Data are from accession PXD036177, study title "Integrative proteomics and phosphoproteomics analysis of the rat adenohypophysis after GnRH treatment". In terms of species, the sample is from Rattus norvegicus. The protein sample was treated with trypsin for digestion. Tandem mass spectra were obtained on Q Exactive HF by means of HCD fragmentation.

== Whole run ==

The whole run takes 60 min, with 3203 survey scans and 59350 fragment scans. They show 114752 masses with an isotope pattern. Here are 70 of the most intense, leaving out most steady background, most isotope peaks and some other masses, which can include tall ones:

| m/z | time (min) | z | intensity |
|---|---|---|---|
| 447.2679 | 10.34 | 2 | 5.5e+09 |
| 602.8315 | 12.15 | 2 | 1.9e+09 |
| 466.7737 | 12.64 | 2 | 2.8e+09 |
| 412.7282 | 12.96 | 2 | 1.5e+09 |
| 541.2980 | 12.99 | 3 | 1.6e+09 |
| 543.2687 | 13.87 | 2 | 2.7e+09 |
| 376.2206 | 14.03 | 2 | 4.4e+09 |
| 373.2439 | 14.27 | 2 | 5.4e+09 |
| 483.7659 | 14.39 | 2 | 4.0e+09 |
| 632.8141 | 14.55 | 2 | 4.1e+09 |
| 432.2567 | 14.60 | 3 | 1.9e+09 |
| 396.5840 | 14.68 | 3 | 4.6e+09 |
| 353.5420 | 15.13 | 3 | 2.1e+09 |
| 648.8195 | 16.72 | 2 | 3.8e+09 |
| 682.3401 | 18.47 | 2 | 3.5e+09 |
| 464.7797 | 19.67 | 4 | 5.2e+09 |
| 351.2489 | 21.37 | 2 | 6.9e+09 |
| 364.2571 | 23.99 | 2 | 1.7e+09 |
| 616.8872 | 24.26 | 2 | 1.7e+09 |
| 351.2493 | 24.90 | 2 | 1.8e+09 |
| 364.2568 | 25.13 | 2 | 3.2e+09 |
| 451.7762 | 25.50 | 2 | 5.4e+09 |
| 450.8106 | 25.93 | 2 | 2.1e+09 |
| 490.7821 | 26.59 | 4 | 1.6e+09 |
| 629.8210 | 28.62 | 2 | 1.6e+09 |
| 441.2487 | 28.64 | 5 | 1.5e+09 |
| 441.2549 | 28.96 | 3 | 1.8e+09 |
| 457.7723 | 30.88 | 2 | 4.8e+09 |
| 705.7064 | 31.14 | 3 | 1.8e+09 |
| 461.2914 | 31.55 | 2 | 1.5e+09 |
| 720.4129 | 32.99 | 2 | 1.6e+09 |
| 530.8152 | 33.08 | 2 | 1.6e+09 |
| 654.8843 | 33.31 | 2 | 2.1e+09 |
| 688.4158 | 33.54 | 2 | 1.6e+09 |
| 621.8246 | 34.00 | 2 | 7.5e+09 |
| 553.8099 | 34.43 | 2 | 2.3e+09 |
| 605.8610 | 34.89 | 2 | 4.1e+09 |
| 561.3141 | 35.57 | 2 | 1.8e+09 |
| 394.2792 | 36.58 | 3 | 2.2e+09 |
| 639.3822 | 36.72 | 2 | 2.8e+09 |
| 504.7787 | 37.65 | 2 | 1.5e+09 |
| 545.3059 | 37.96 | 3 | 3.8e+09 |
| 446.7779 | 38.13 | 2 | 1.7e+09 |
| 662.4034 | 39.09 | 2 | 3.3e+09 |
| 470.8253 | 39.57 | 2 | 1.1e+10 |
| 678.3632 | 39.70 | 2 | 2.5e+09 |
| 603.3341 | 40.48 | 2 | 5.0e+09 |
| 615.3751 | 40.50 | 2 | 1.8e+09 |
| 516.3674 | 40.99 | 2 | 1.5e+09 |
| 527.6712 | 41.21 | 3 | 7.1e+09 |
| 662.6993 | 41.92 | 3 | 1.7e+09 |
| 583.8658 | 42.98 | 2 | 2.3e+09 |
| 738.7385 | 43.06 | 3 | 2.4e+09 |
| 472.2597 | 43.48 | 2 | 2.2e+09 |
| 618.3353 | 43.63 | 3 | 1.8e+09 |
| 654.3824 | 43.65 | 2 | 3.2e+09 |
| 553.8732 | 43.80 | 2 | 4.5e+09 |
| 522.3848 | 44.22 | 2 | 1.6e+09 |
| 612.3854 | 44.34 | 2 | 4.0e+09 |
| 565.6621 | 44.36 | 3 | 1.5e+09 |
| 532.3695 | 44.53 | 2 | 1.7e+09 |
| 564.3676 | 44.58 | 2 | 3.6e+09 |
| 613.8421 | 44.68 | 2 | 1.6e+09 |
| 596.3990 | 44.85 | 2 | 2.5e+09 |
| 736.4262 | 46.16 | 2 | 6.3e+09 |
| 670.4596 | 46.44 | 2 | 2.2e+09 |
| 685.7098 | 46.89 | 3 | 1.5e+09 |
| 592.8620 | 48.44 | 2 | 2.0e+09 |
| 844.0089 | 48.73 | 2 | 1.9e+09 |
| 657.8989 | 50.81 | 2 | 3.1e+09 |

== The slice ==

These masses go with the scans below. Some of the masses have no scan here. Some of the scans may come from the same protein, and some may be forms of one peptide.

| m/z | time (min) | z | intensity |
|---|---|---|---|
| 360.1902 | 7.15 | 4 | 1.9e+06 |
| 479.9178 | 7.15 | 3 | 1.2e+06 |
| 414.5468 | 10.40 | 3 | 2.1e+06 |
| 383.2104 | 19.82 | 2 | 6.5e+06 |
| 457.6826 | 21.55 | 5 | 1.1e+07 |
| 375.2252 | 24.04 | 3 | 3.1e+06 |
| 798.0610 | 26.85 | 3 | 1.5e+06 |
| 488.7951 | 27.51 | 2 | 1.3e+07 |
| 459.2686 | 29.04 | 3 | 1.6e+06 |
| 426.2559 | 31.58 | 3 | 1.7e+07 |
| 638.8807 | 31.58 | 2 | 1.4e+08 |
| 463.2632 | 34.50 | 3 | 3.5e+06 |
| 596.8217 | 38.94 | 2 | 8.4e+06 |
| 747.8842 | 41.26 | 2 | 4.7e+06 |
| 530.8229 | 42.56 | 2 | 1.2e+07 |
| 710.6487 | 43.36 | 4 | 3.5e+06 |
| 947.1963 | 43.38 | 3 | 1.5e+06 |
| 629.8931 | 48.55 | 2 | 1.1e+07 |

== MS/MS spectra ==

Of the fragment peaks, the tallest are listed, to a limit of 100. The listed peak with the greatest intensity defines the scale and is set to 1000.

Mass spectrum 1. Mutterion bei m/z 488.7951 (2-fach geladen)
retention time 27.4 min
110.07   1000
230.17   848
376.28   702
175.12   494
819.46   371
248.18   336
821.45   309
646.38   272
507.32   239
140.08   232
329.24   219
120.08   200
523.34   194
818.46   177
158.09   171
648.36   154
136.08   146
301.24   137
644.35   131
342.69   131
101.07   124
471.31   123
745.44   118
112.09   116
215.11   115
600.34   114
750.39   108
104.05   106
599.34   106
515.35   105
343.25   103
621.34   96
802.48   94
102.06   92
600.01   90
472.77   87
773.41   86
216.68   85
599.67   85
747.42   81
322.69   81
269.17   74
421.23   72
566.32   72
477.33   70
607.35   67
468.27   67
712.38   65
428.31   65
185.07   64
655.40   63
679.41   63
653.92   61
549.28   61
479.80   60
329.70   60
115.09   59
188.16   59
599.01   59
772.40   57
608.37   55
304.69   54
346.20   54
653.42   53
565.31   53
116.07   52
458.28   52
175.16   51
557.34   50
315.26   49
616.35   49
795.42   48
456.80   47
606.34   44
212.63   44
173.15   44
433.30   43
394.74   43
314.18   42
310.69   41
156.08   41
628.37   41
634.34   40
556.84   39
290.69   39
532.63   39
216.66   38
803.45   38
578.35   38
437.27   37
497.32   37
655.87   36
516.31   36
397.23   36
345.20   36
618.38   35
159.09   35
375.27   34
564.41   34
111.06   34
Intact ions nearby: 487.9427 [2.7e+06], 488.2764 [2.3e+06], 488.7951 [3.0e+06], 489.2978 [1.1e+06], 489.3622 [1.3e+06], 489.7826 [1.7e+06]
Annotation:
175.12,y1 +R
549.28,y5
648.36,y6 +V
329.24,b1 +(tmt)-V
428.31,b2 +V
515.35,b3 +S
646.38,b4 +M
745.44,b5 +V
802.48,b6 +G
158.09,y1-NH3
215.11,y2-NH3
314.18,y3-NH3
497.32,b3-H2O
628.37,b4-H2O
301.24,a1
618.38,a4
479.80,parent-H2O²⁺
104.05,imm(M)
112.09,imm(R-NH3)
230.17,whole tag
Proposed sequence: (tmt)-VVSMVGR (98%)

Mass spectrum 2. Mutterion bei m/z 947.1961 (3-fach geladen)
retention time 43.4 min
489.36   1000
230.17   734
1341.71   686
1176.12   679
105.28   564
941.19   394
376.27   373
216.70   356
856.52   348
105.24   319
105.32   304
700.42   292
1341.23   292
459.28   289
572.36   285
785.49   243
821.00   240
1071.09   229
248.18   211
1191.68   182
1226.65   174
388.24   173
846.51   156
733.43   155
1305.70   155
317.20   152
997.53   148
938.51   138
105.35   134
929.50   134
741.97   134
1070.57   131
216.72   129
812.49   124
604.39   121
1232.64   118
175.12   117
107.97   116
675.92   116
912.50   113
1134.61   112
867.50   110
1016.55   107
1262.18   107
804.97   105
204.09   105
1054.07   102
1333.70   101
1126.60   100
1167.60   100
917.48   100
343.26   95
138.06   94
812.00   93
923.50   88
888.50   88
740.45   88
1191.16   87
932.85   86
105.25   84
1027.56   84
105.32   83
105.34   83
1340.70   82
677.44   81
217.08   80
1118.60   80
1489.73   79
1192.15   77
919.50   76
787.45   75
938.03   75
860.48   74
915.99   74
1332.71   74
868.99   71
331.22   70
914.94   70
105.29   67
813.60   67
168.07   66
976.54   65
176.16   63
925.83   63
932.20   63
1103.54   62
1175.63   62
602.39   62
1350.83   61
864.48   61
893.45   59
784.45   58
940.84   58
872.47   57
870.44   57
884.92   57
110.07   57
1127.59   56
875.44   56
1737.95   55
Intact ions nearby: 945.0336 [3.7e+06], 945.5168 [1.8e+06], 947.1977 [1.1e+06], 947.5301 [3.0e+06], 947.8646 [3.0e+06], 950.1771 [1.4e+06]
Annotation:
376.27,y1 +K(tmt)
489.36,y2 +L
604.39,y3 +D
733.43,y4 +E
846.51,y5 +L
602.39,y6²⁺ +K(tmt)
1350.83,y7 +F
675.92,y7²⁺
740.45,y8²⁺ +E
804.97,y9²⁺ +E
868.99,y10²⁺ +Q
912.50,y11²⁺ +S
976.54,y12²⁺ +Q
1070.57,y14²⁺ +ST
1134.61,y15²⁺ +Q
1191.16,y16²⁺ +L
1226.65,y17²⁺ +A
1262.18,y18²⁺ +A
317.20,b1 +(tmt)-S
388.24,b2 +A
459.28,b3 +A
572.36,b4 +L
700.42,b5 +Q
787.45,b6 +S
888.50,b7 +T
1016.55,b8 +Q
1489.73,b12
997.53,b14²⁺ +FK(tmt)
1054.07,b15²⁺ +L
1118.60,b16²⁺ +E
1176.12,b17²⁺ +D
1232.64,b18²⁺ +L
860.48,y10-NH3²⁺
1167.60,b17-NH3²⁺
941.19,parent-H2O³⁺
230.17,whole tag
Proposed sequence: (tmt)-SAALQSTQSQEEFK(tmt)LEDLK(tmt) (99%)

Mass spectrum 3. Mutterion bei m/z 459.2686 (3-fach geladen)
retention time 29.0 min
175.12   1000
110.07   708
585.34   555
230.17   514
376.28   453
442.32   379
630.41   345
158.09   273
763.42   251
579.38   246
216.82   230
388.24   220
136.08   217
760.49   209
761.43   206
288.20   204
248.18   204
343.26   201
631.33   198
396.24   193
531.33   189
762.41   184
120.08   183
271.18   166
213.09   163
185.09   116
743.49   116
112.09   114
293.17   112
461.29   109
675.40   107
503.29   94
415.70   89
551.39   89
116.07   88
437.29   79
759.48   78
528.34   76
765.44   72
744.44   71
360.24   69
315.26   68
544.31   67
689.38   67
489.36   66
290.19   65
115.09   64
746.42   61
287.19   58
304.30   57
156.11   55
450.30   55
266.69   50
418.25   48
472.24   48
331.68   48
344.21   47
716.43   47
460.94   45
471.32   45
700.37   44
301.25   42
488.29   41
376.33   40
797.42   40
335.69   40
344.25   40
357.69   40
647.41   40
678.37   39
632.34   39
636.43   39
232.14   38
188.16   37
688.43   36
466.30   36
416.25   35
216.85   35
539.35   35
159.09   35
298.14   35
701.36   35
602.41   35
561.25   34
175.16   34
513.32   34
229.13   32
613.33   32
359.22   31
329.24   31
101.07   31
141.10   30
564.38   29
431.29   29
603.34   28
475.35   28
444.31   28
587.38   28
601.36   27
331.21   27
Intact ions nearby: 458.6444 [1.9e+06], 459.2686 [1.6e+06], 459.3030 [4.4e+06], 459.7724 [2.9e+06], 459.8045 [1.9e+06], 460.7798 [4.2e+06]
Annotation:
175.12,y1 +R
288.20,y2 +L
488.29,y4 +AE
585.34,y5 +P
293.17,y5²⁺
700.37,y6 +D
797.42,y7 +P
343.26,b1 +(tmt)-L
442.32,b2 +V
579.38,b3 +H
290.19,b3²⁺
396.24,b5²⁺ +PD
158.09,y1-NH3
271.18,y2-NH3
315.26,a1
551.39,a3
298.14,int(PAE)
110.07,imm(H)
112.09,imm(R-NH3)
230.17,whole tag
Proposed sequence: (tmt)-LVHPDPAELR (99%)

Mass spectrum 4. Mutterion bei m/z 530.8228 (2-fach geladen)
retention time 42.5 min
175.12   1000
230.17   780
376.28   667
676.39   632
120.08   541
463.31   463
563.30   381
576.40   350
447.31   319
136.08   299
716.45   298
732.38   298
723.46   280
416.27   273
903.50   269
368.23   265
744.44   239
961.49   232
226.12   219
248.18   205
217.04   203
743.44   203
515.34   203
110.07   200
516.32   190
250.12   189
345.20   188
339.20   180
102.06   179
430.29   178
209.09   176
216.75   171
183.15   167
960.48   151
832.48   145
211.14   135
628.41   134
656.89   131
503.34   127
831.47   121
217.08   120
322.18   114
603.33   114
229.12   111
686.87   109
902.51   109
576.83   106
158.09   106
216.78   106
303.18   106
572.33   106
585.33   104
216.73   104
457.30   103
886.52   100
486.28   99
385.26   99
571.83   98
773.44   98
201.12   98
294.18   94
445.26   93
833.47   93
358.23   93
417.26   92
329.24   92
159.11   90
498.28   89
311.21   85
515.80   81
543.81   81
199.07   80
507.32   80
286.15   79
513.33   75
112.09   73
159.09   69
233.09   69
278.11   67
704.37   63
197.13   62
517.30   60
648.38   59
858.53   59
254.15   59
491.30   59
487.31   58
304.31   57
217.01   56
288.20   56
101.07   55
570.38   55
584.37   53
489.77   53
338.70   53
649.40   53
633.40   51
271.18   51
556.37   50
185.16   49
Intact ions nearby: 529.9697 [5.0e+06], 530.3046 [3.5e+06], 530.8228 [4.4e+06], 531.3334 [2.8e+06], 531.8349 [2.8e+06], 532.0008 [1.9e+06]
Annotation:
175.12,y1 +R
288.20,y2 +L
385.26,y3 +P
716.45,y6 +AFL
345.20,b1 +(tmt)-D
563.30,b3 +AF
676.39,b4 +L
773.44,b5 +P
886.52,b6 +L
158.09,y1-NH3
271.18,y2-NH3
368.23,y3-NH3
858.53,a6
112.09,imm(R-NH3)
120.08,imm(F)
230.17,whole tag
Proposed sequence: (tmt)-DAFLPLR (85%); alternatively anything else (15%)

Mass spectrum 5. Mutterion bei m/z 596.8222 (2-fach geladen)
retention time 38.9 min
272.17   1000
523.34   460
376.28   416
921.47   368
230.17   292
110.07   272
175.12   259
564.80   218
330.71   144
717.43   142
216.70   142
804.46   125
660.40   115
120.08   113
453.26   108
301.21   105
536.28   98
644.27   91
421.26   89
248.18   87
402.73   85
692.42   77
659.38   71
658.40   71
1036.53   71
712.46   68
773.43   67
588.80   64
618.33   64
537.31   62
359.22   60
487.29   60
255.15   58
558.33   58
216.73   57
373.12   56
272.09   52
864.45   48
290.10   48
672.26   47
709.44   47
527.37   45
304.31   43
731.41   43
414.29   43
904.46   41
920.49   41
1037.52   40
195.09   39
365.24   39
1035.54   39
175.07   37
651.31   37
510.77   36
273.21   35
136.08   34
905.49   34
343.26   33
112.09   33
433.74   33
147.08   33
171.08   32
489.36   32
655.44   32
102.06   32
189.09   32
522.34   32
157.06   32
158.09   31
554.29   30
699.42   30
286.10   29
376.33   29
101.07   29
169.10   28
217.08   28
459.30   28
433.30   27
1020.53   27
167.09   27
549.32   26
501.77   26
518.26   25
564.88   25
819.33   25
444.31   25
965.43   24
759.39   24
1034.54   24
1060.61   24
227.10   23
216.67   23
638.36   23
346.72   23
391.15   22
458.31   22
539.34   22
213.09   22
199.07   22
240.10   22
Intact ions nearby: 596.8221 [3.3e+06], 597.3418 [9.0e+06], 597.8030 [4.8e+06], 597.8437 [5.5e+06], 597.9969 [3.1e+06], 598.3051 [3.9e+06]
Annotation:
175.12,y1 +R
272.17,y2 +P
301.21,b1 +(tmt)-A
487.29,b2 +W
558.33,b3 +A
659.38,b4 +T
921.47,b6 +FD
158.09,y1-NH3
255.15,y2-NH3
273.21,a1
112.09,imm(R-NH3)
120.08,imm(F)
230.17,whole tag
Proposed sequence: (tmt)-AWATFDPR (70%); alternatively anything else (30%)

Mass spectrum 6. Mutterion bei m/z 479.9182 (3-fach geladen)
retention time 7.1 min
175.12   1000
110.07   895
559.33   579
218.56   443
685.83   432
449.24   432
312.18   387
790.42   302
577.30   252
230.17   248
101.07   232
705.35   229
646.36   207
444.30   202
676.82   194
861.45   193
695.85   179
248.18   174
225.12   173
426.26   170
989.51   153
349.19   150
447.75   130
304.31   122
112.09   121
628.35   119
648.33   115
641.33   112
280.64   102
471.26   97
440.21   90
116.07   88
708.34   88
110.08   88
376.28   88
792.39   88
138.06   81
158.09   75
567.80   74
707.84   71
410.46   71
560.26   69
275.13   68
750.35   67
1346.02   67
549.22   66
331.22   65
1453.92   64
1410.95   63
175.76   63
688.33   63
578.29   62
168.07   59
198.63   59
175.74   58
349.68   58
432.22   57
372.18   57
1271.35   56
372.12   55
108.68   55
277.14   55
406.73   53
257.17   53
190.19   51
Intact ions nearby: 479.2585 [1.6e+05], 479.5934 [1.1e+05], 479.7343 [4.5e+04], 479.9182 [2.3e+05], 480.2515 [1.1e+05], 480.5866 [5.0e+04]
Annotation:
175.12,y1 +R
312.18,y2 +H
449.24,y3 +H
225.12,y3²⁺
577.30,y4 +Q
648.33,y5 +A
705.35,y6 +G
792.39,y7 +S
440.21,y8²⁺ +S
331.22,b1 +(tmt)-T
444.30,b2 +L
559.33,b3 +D
646.36,b4 +S
790.42,b6 +SG
861.45,b7 +A
989.51,b8 +Q
158.09,y1-NH3
432.22,y3-NH3
280.64,y4-NH3²⁺
688.33,y6-NH3
628.35,b4-H2O
275.13,int(HH)
101.07,imm(Q)
110.07,imm(H)
112.09,imm(R-NH3)
230.17,whole tag
Proposed sequence: (tmt)-TLDSSGAQHHR (99%)

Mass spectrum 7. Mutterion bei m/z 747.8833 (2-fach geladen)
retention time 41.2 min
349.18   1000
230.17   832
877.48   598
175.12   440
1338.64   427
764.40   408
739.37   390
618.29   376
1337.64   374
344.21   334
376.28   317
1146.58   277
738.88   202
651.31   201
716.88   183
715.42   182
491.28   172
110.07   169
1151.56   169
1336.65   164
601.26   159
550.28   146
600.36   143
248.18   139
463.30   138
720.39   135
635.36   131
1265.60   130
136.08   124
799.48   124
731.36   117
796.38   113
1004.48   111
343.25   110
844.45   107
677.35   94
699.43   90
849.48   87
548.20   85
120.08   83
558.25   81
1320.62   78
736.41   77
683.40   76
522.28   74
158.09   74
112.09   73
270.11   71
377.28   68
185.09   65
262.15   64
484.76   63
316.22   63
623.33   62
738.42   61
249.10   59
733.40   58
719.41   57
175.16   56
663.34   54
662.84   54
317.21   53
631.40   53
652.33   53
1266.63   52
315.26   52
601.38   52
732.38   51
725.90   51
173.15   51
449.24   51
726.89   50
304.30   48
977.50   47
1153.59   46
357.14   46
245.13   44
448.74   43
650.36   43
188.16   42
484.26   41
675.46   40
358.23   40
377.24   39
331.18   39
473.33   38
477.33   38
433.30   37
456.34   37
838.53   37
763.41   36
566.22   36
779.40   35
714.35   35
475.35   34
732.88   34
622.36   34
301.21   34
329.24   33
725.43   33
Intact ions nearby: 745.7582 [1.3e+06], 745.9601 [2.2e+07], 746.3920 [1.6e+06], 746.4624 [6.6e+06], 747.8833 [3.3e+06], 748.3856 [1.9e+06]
Annotation:
175.12,y1 +R
262.15,y2 +S
349.18,y3 +S
618.29,y6 +PGD
731.36,y7 +L
844.45,y8 +L
1004.48,y9 +C(cam)
1151.56,y10 +F
344.21,b1 +(tmt)-N
491.28,b2 +F
651.31,b3 +C(cam)
764.40,b4 +L
877.48,b5 +L
1146.58,b8 +PGD
158.09,y1-NH3
245.13,y2-NH3
331.18,y3-H2O
601.26,y6-NH3
714.35,y7-NH3
316.22,a1
736.41,a4
849.48,a5
738.88,parent-H2O²⁺
739.37,parent-NH3²⁺
270.11,int(PGD)
484.26,int(C(cam)LLP)
112.09,imm(R-NH3)
120.08,imm(F)
230.17,whole tag
Proposed sequence: (tmt)-NFC(cam)LLPGDSSR (99%)

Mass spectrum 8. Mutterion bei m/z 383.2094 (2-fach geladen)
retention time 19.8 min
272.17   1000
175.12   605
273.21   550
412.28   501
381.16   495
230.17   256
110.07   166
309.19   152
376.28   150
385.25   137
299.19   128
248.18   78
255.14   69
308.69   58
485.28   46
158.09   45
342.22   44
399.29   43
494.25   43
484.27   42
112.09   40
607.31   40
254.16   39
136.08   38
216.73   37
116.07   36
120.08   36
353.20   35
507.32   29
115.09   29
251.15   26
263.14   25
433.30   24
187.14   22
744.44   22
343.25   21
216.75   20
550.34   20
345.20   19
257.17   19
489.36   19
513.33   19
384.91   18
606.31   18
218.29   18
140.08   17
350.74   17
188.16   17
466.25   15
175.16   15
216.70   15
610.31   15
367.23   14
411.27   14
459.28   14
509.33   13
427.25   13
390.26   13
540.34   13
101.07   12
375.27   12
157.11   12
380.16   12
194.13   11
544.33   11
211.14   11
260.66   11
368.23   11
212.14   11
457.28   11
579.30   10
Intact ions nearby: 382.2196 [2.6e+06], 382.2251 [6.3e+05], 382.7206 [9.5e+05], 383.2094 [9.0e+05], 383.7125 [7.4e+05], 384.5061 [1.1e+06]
Annotation: no ion series assigned
Proposed sequence: no peptide assigned

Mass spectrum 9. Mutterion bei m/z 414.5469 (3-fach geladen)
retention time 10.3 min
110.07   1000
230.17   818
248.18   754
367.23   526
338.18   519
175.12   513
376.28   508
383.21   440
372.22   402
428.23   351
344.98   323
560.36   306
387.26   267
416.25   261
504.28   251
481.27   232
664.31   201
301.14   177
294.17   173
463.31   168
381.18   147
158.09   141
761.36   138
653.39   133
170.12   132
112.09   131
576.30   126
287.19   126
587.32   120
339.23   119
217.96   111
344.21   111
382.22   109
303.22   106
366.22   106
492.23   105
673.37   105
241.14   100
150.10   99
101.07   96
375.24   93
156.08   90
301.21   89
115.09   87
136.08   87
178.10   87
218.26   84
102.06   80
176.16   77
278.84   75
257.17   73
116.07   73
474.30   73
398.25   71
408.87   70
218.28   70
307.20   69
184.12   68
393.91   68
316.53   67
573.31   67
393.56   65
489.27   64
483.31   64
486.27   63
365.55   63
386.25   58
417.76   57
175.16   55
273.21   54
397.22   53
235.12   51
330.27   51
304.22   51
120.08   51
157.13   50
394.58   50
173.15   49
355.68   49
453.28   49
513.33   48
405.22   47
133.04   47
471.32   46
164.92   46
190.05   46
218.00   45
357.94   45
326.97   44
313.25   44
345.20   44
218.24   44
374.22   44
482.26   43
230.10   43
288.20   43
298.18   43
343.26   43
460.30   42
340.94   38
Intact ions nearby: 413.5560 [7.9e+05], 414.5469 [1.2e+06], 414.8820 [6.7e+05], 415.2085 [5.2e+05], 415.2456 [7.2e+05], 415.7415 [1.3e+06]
Annotation:
175.12,y1 +R
288.20,y2 +L
375.24,y3 +S
504.28,y4 +E
664.31,y5 +C(cam)
761.36,y6 +P
381.18,y6²⁺
367.23,b1 +(tmt)-H
184.12,b1²⁺
481.27,b2 +N
241.14,b2²⁺
158.09,y1-NH3
486.27,y4-H2O
339.23,a1
453.28,a2
408.87,parent-NH3³⁺
102.06,imm(E)
110.07,imm(H)
112.09,imm(R-NH3)
133.04,imm(C(cam))
230.17,whole tag
Proposed sequence: (tmt)-HNPC(cam)ESLR (99%)

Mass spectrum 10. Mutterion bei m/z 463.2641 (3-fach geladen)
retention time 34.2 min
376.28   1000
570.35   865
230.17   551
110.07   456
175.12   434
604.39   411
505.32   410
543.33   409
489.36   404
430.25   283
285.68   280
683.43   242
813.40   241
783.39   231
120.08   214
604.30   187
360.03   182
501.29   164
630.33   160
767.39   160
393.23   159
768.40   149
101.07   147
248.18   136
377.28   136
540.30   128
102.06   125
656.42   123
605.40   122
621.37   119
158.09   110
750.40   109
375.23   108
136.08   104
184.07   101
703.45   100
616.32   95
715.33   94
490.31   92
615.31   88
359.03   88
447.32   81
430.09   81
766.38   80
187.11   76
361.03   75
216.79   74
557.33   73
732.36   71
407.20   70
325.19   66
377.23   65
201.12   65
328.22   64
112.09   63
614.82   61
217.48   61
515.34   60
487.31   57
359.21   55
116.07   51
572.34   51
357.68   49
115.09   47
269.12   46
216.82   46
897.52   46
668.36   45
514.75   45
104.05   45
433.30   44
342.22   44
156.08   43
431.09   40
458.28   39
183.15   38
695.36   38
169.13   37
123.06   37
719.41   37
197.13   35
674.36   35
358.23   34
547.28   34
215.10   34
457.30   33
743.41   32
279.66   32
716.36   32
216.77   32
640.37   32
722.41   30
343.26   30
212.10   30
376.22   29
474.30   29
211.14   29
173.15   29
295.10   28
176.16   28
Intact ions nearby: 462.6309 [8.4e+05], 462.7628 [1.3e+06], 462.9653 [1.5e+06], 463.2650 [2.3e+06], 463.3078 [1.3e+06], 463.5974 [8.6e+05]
Annotation:
175.12,y1 +R
375.23,y3 +SL
547.28,y5 +GD
604.30,y6 +G
732.36,y7 +Q
430.25,b2 +(tmt)-AE
543.33,b3 +L
656.42,b4 +L
158.09,y1-NH3
715.33,y7-NH3
357.68,y7-H2O²⁺
515.34,a3
101.07,imm(Q)
102.06,imm(E)
112.09,imm(R-NH3)
230.17,whole tag
Proposed sequence: (tmt)-AELLQGGDSLR (95%)
Likely interfering peptide: (tmt)-YFQDVEK(tmt) [z=3] - y1 376.28, y2 505.32, b2 540.30, y3 604.39, b3 668.36, y4 719.41, b4 783.39

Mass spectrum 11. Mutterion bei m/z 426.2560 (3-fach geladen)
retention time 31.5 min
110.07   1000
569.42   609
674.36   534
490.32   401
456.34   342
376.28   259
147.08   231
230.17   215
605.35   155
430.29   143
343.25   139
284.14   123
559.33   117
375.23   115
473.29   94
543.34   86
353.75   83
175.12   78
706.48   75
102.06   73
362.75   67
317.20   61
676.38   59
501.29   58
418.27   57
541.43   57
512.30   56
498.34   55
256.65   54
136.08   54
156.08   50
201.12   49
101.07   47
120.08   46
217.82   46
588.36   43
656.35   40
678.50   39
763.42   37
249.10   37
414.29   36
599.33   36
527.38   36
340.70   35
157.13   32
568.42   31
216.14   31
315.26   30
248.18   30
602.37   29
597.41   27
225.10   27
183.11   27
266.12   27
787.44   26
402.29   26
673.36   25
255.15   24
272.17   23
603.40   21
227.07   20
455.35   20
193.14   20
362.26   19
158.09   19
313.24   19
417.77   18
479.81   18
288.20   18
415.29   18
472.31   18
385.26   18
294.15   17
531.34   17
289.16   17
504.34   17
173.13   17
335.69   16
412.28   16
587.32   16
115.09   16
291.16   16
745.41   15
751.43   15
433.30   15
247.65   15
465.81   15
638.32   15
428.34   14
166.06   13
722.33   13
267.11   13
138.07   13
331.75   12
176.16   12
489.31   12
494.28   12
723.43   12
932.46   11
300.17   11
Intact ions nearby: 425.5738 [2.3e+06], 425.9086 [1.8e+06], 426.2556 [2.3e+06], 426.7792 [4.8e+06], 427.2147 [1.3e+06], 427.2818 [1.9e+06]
Annotation:
376.28,y1 +K(tmt)
490.32,y2 +N
603.40,y3 +L
317.20,b1 +(tmt)-S
430.29,b2 +L
559.33,b3 +E
674.36,b4 +D
787.44,b5 +L
472.31,y2-H2O
473.29,y2-NH3
656.35,b4-H2O
402.29,a2
531.34,a3
102.06,imm(E)
230.17,whole tag
Proposed sequence: (tmt)-SLEDLNK(tmt) (98%)
Likely interfering peptide: (tmt)-LFDASHSLR [z=3] - y1 175.12, y2 288.20, y3 375.23, y4 512.30, y5 599.33, b3 605.35, b5 763.42, y8 932.46

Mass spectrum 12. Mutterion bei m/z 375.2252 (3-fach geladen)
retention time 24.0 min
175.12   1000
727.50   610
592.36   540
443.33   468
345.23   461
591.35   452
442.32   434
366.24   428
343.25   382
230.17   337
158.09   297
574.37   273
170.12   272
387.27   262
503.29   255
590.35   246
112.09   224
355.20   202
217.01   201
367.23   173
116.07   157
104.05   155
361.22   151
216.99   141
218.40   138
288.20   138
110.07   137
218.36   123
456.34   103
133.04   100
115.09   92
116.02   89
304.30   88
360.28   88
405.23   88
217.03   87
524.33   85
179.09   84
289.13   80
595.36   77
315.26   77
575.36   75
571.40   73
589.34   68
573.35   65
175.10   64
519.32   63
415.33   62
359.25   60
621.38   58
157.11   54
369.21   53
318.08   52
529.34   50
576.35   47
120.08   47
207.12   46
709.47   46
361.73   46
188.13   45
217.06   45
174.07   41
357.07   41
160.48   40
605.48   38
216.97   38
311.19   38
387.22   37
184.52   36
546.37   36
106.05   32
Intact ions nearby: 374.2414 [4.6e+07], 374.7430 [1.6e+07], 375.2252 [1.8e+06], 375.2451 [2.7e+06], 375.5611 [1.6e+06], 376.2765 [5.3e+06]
Annotation:
175.12,y1 +R
288.20,y2 +L
387.27,y3 +V
524.33,y4 +H
621.38,y5 +P
311.19,y5²⁺
343.25,b1 +(tmt)-L
503.29,b2 +C(cam)
369.21,b4²⁺ +PH
157.11,y1-H2O
158.09,y1-NH3
315.26,a1
110.07,imm(H)
112.09,imm(R-NH3)
133.04,imm(C(cam))
230.17,whole tag
Proposed sequence: (tmt)-LC(cam)PHVLR (99%)

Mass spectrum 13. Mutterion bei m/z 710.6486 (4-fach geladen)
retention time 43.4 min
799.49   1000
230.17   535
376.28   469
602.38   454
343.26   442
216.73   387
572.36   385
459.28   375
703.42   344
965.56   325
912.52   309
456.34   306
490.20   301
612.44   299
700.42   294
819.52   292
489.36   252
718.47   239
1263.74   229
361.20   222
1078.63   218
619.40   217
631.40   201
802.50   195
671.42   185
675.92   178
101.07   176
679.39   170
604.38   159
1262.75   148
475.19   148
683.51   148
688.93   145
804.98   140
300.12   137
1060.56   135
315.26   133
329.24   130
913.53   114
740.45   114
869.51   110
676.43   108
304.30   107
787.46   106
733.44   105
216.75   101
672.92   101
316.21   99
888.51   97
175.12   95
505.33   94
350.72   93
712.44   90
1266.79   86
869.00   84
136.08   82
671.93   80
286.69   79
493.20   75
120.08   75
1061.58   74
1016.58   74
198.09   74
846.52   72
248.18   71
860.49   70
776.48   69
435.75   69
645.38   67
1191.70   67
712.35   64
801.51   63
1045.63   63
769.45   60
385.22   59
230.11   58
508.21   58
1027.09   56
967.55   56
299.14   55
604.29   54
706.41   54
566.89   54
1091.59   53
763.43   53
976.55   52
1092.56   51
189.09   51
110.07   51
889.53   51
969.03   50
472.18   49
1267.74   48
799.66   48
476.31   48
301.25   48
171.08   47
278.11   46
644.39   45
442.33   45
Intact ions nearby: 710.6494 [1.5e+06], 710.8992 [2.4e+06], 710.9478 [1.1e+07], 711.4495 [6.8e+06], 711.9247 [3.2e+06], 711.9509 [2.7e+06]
Same neutral mass as scan 2, at another charge and at about the same time. Recurring here: that scan's y4, y5, y7²⁺, y8²⁺, y9²⁺, y10²⁺, y11²⁺ and y12²⁺.
Annotation:
376.28,y1 +K(tmt)
489.36,y2 +L
604.38,y3 +D
733.44,y4 +E
846.52,y5 +L
675.92,y7²⁺ +FK(tmt)
740.45,y8²⁺ +E
804.98,y9²⁺ +E
869.00,y10²⁺ +Q
912.52,y11²⁺ +S
976.55,y12²⁺ +Q
459.28,b3 +(tmt)-SAA
572.36,b4 +L
700.42,b5 +Q
787.46,b6 +S
888.51,b7 +T
860.49,y10-NH3²⁺
967.55,y12-H2O²⁺
1061.58,y14-H2O²⁺
769.45,b6-H2O
101.07,imm(Q)
120.08,imm(F)
230.17,whole tag
869.51,y10²⁺ isotope
Proposed sequence: (tmt)-SAALQSTQSQEEFK(tmt)LEDLK(tmt) (99%)
Likely interfering peptide: (tmt)-LIYVTPEK(tmt) [z=2] - b2 456.34, y3 602.38, b3 619.40, y4 703.42, b4 718.47, y5 802.50, b5 819.52, y6 965.56, y7 1078.63

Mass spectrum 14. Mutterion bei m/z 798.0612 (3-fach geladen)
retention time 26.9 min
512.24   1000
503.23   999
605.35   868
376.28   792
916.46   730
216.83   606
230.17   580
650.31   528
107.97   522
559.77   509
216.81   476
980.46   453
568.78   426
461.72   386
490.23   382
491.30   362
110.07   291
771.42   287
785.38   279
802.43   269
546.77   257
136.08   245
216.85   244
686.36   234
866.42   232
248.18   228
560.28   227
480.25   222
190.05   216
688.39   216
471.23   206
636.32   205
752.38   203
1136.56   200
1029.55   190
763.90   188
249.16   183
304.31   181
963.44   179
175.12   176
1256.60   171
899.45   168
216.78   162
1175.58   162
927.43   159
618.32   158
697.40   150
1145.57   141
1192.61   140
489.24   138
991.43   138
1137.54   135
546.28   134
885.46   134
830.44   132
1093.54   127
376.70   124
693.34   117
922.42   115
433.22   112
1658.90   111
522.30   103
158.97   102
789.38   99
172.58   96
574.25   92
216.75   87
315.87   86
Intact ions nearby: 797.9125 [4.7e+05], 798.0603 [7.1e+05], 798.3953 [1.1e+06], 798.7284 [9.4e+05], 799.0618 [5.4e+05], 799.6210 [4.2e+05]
Annotation:
376.28,y1 +K(tmt)
491.30,y2 +D
605.35,y3 +N
752.38,y4 +M(ox)
376.70,y4²⁺
866.42,y5 +N
980.46,y6 +N
1093.54,y7 +I
1256.60,y8 +Y
190.05,b1 +(ac)-M(ox)
922.42,b7
461.72,b7²⁺
512.24,b8²⁺ +T
1136.56,b9 +I
568.78,b9²⁺
650.31,b10²⁺ +Y
688.39,y4-CH4SO
802.43,y5-CH4SO
963.44,y6-NH3
1029.55,y7-CH4SO
1192.61,y8-CH4SO
503.23,b8-H2O²⁺
559.77,b9-H2O²⁺
110.07,imm(H)
136.08,imm(Y)
230.17,whole tag
Proposed sequence: (ac)-M(ox)DIRPNHTIYINNM(ox)NDK(tmt) (99%)

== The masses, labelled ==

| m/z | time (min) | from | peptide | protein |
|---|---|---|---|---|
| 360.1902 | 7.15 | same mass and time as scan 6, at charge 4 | (tmt)-TLDSSGAQHHR | Bud13 |
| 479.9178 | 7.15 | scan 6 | (tmt)-TLDSSGAQHHR | Bud13 |
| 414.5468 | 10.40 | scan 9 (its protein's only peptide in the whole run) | (tmt)-HNPC(cam)ESLR | Asic1 (rests on one peptide) |
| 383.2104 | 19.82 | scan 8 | unknown | - |
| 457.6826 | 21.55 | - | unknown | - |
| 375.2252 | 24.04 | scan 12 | (tmt)-LC(cam)PHVLR | Ctc1 |
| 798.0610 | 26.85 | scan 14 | (ac)-M(ox)DIRPNHTIYINNM(ox)NDK(tmt) | Snrpb2 |
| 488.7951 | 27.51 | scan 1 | (tmt)-VVSMVGR | Pold1 |
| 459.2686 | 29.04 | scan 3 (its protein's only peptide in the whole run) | (tmt)-LVHPDPAELR | Pus7l (rests on one peptide) |
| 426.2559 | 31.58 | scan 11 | (tmt)-SLEDLNK(tmt) | Apoa4 |
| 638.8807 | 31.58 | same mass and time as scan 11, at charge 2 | (tmt)-SLEDLNK(tmt) | Apoa4 |
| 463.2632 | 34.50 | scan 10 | (tmt)-AELLQGGDSLR | Bnip1 |
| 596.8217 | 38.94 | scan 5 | (tmt)-AWATFDPR (uncertain) | Ctc1, if the peptide is right |
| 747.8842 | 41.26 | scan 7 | (tmt)-NFC(cam)LLPGDSSR | Ctc1 |
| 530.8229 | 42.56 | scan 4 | (tmt)-DAFLPLR | Pold1 |
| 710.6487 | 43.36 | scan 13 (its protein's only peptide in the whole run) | (tmt)-SAALQSTQSQEEFK(tmt)LEDLK(tmt) | Aida (rests on one peptide) |
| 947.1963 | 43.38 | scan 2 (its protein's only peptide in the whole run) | (tmt)-SAALQSTQSQEEFK(tmt)LEDLK(tmt) | Aida (rests on one peptide) |
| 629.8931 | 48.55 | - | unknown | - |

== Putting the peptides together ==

- Scans 1 and 4: 2 peptides of DNA polymerase delta catalytic subunit (Pold1, O54747). These scans cover residues 444-450 and 511-517 of its 1103 residues.
- Scans 7 and 12: 2 peptides of CST complex subunit CTC1 (Ctc1, A0A8I6AE77). These scans cover residues 486-492 and 747-757 of its 1218 residues. Scan 5 may belong here too.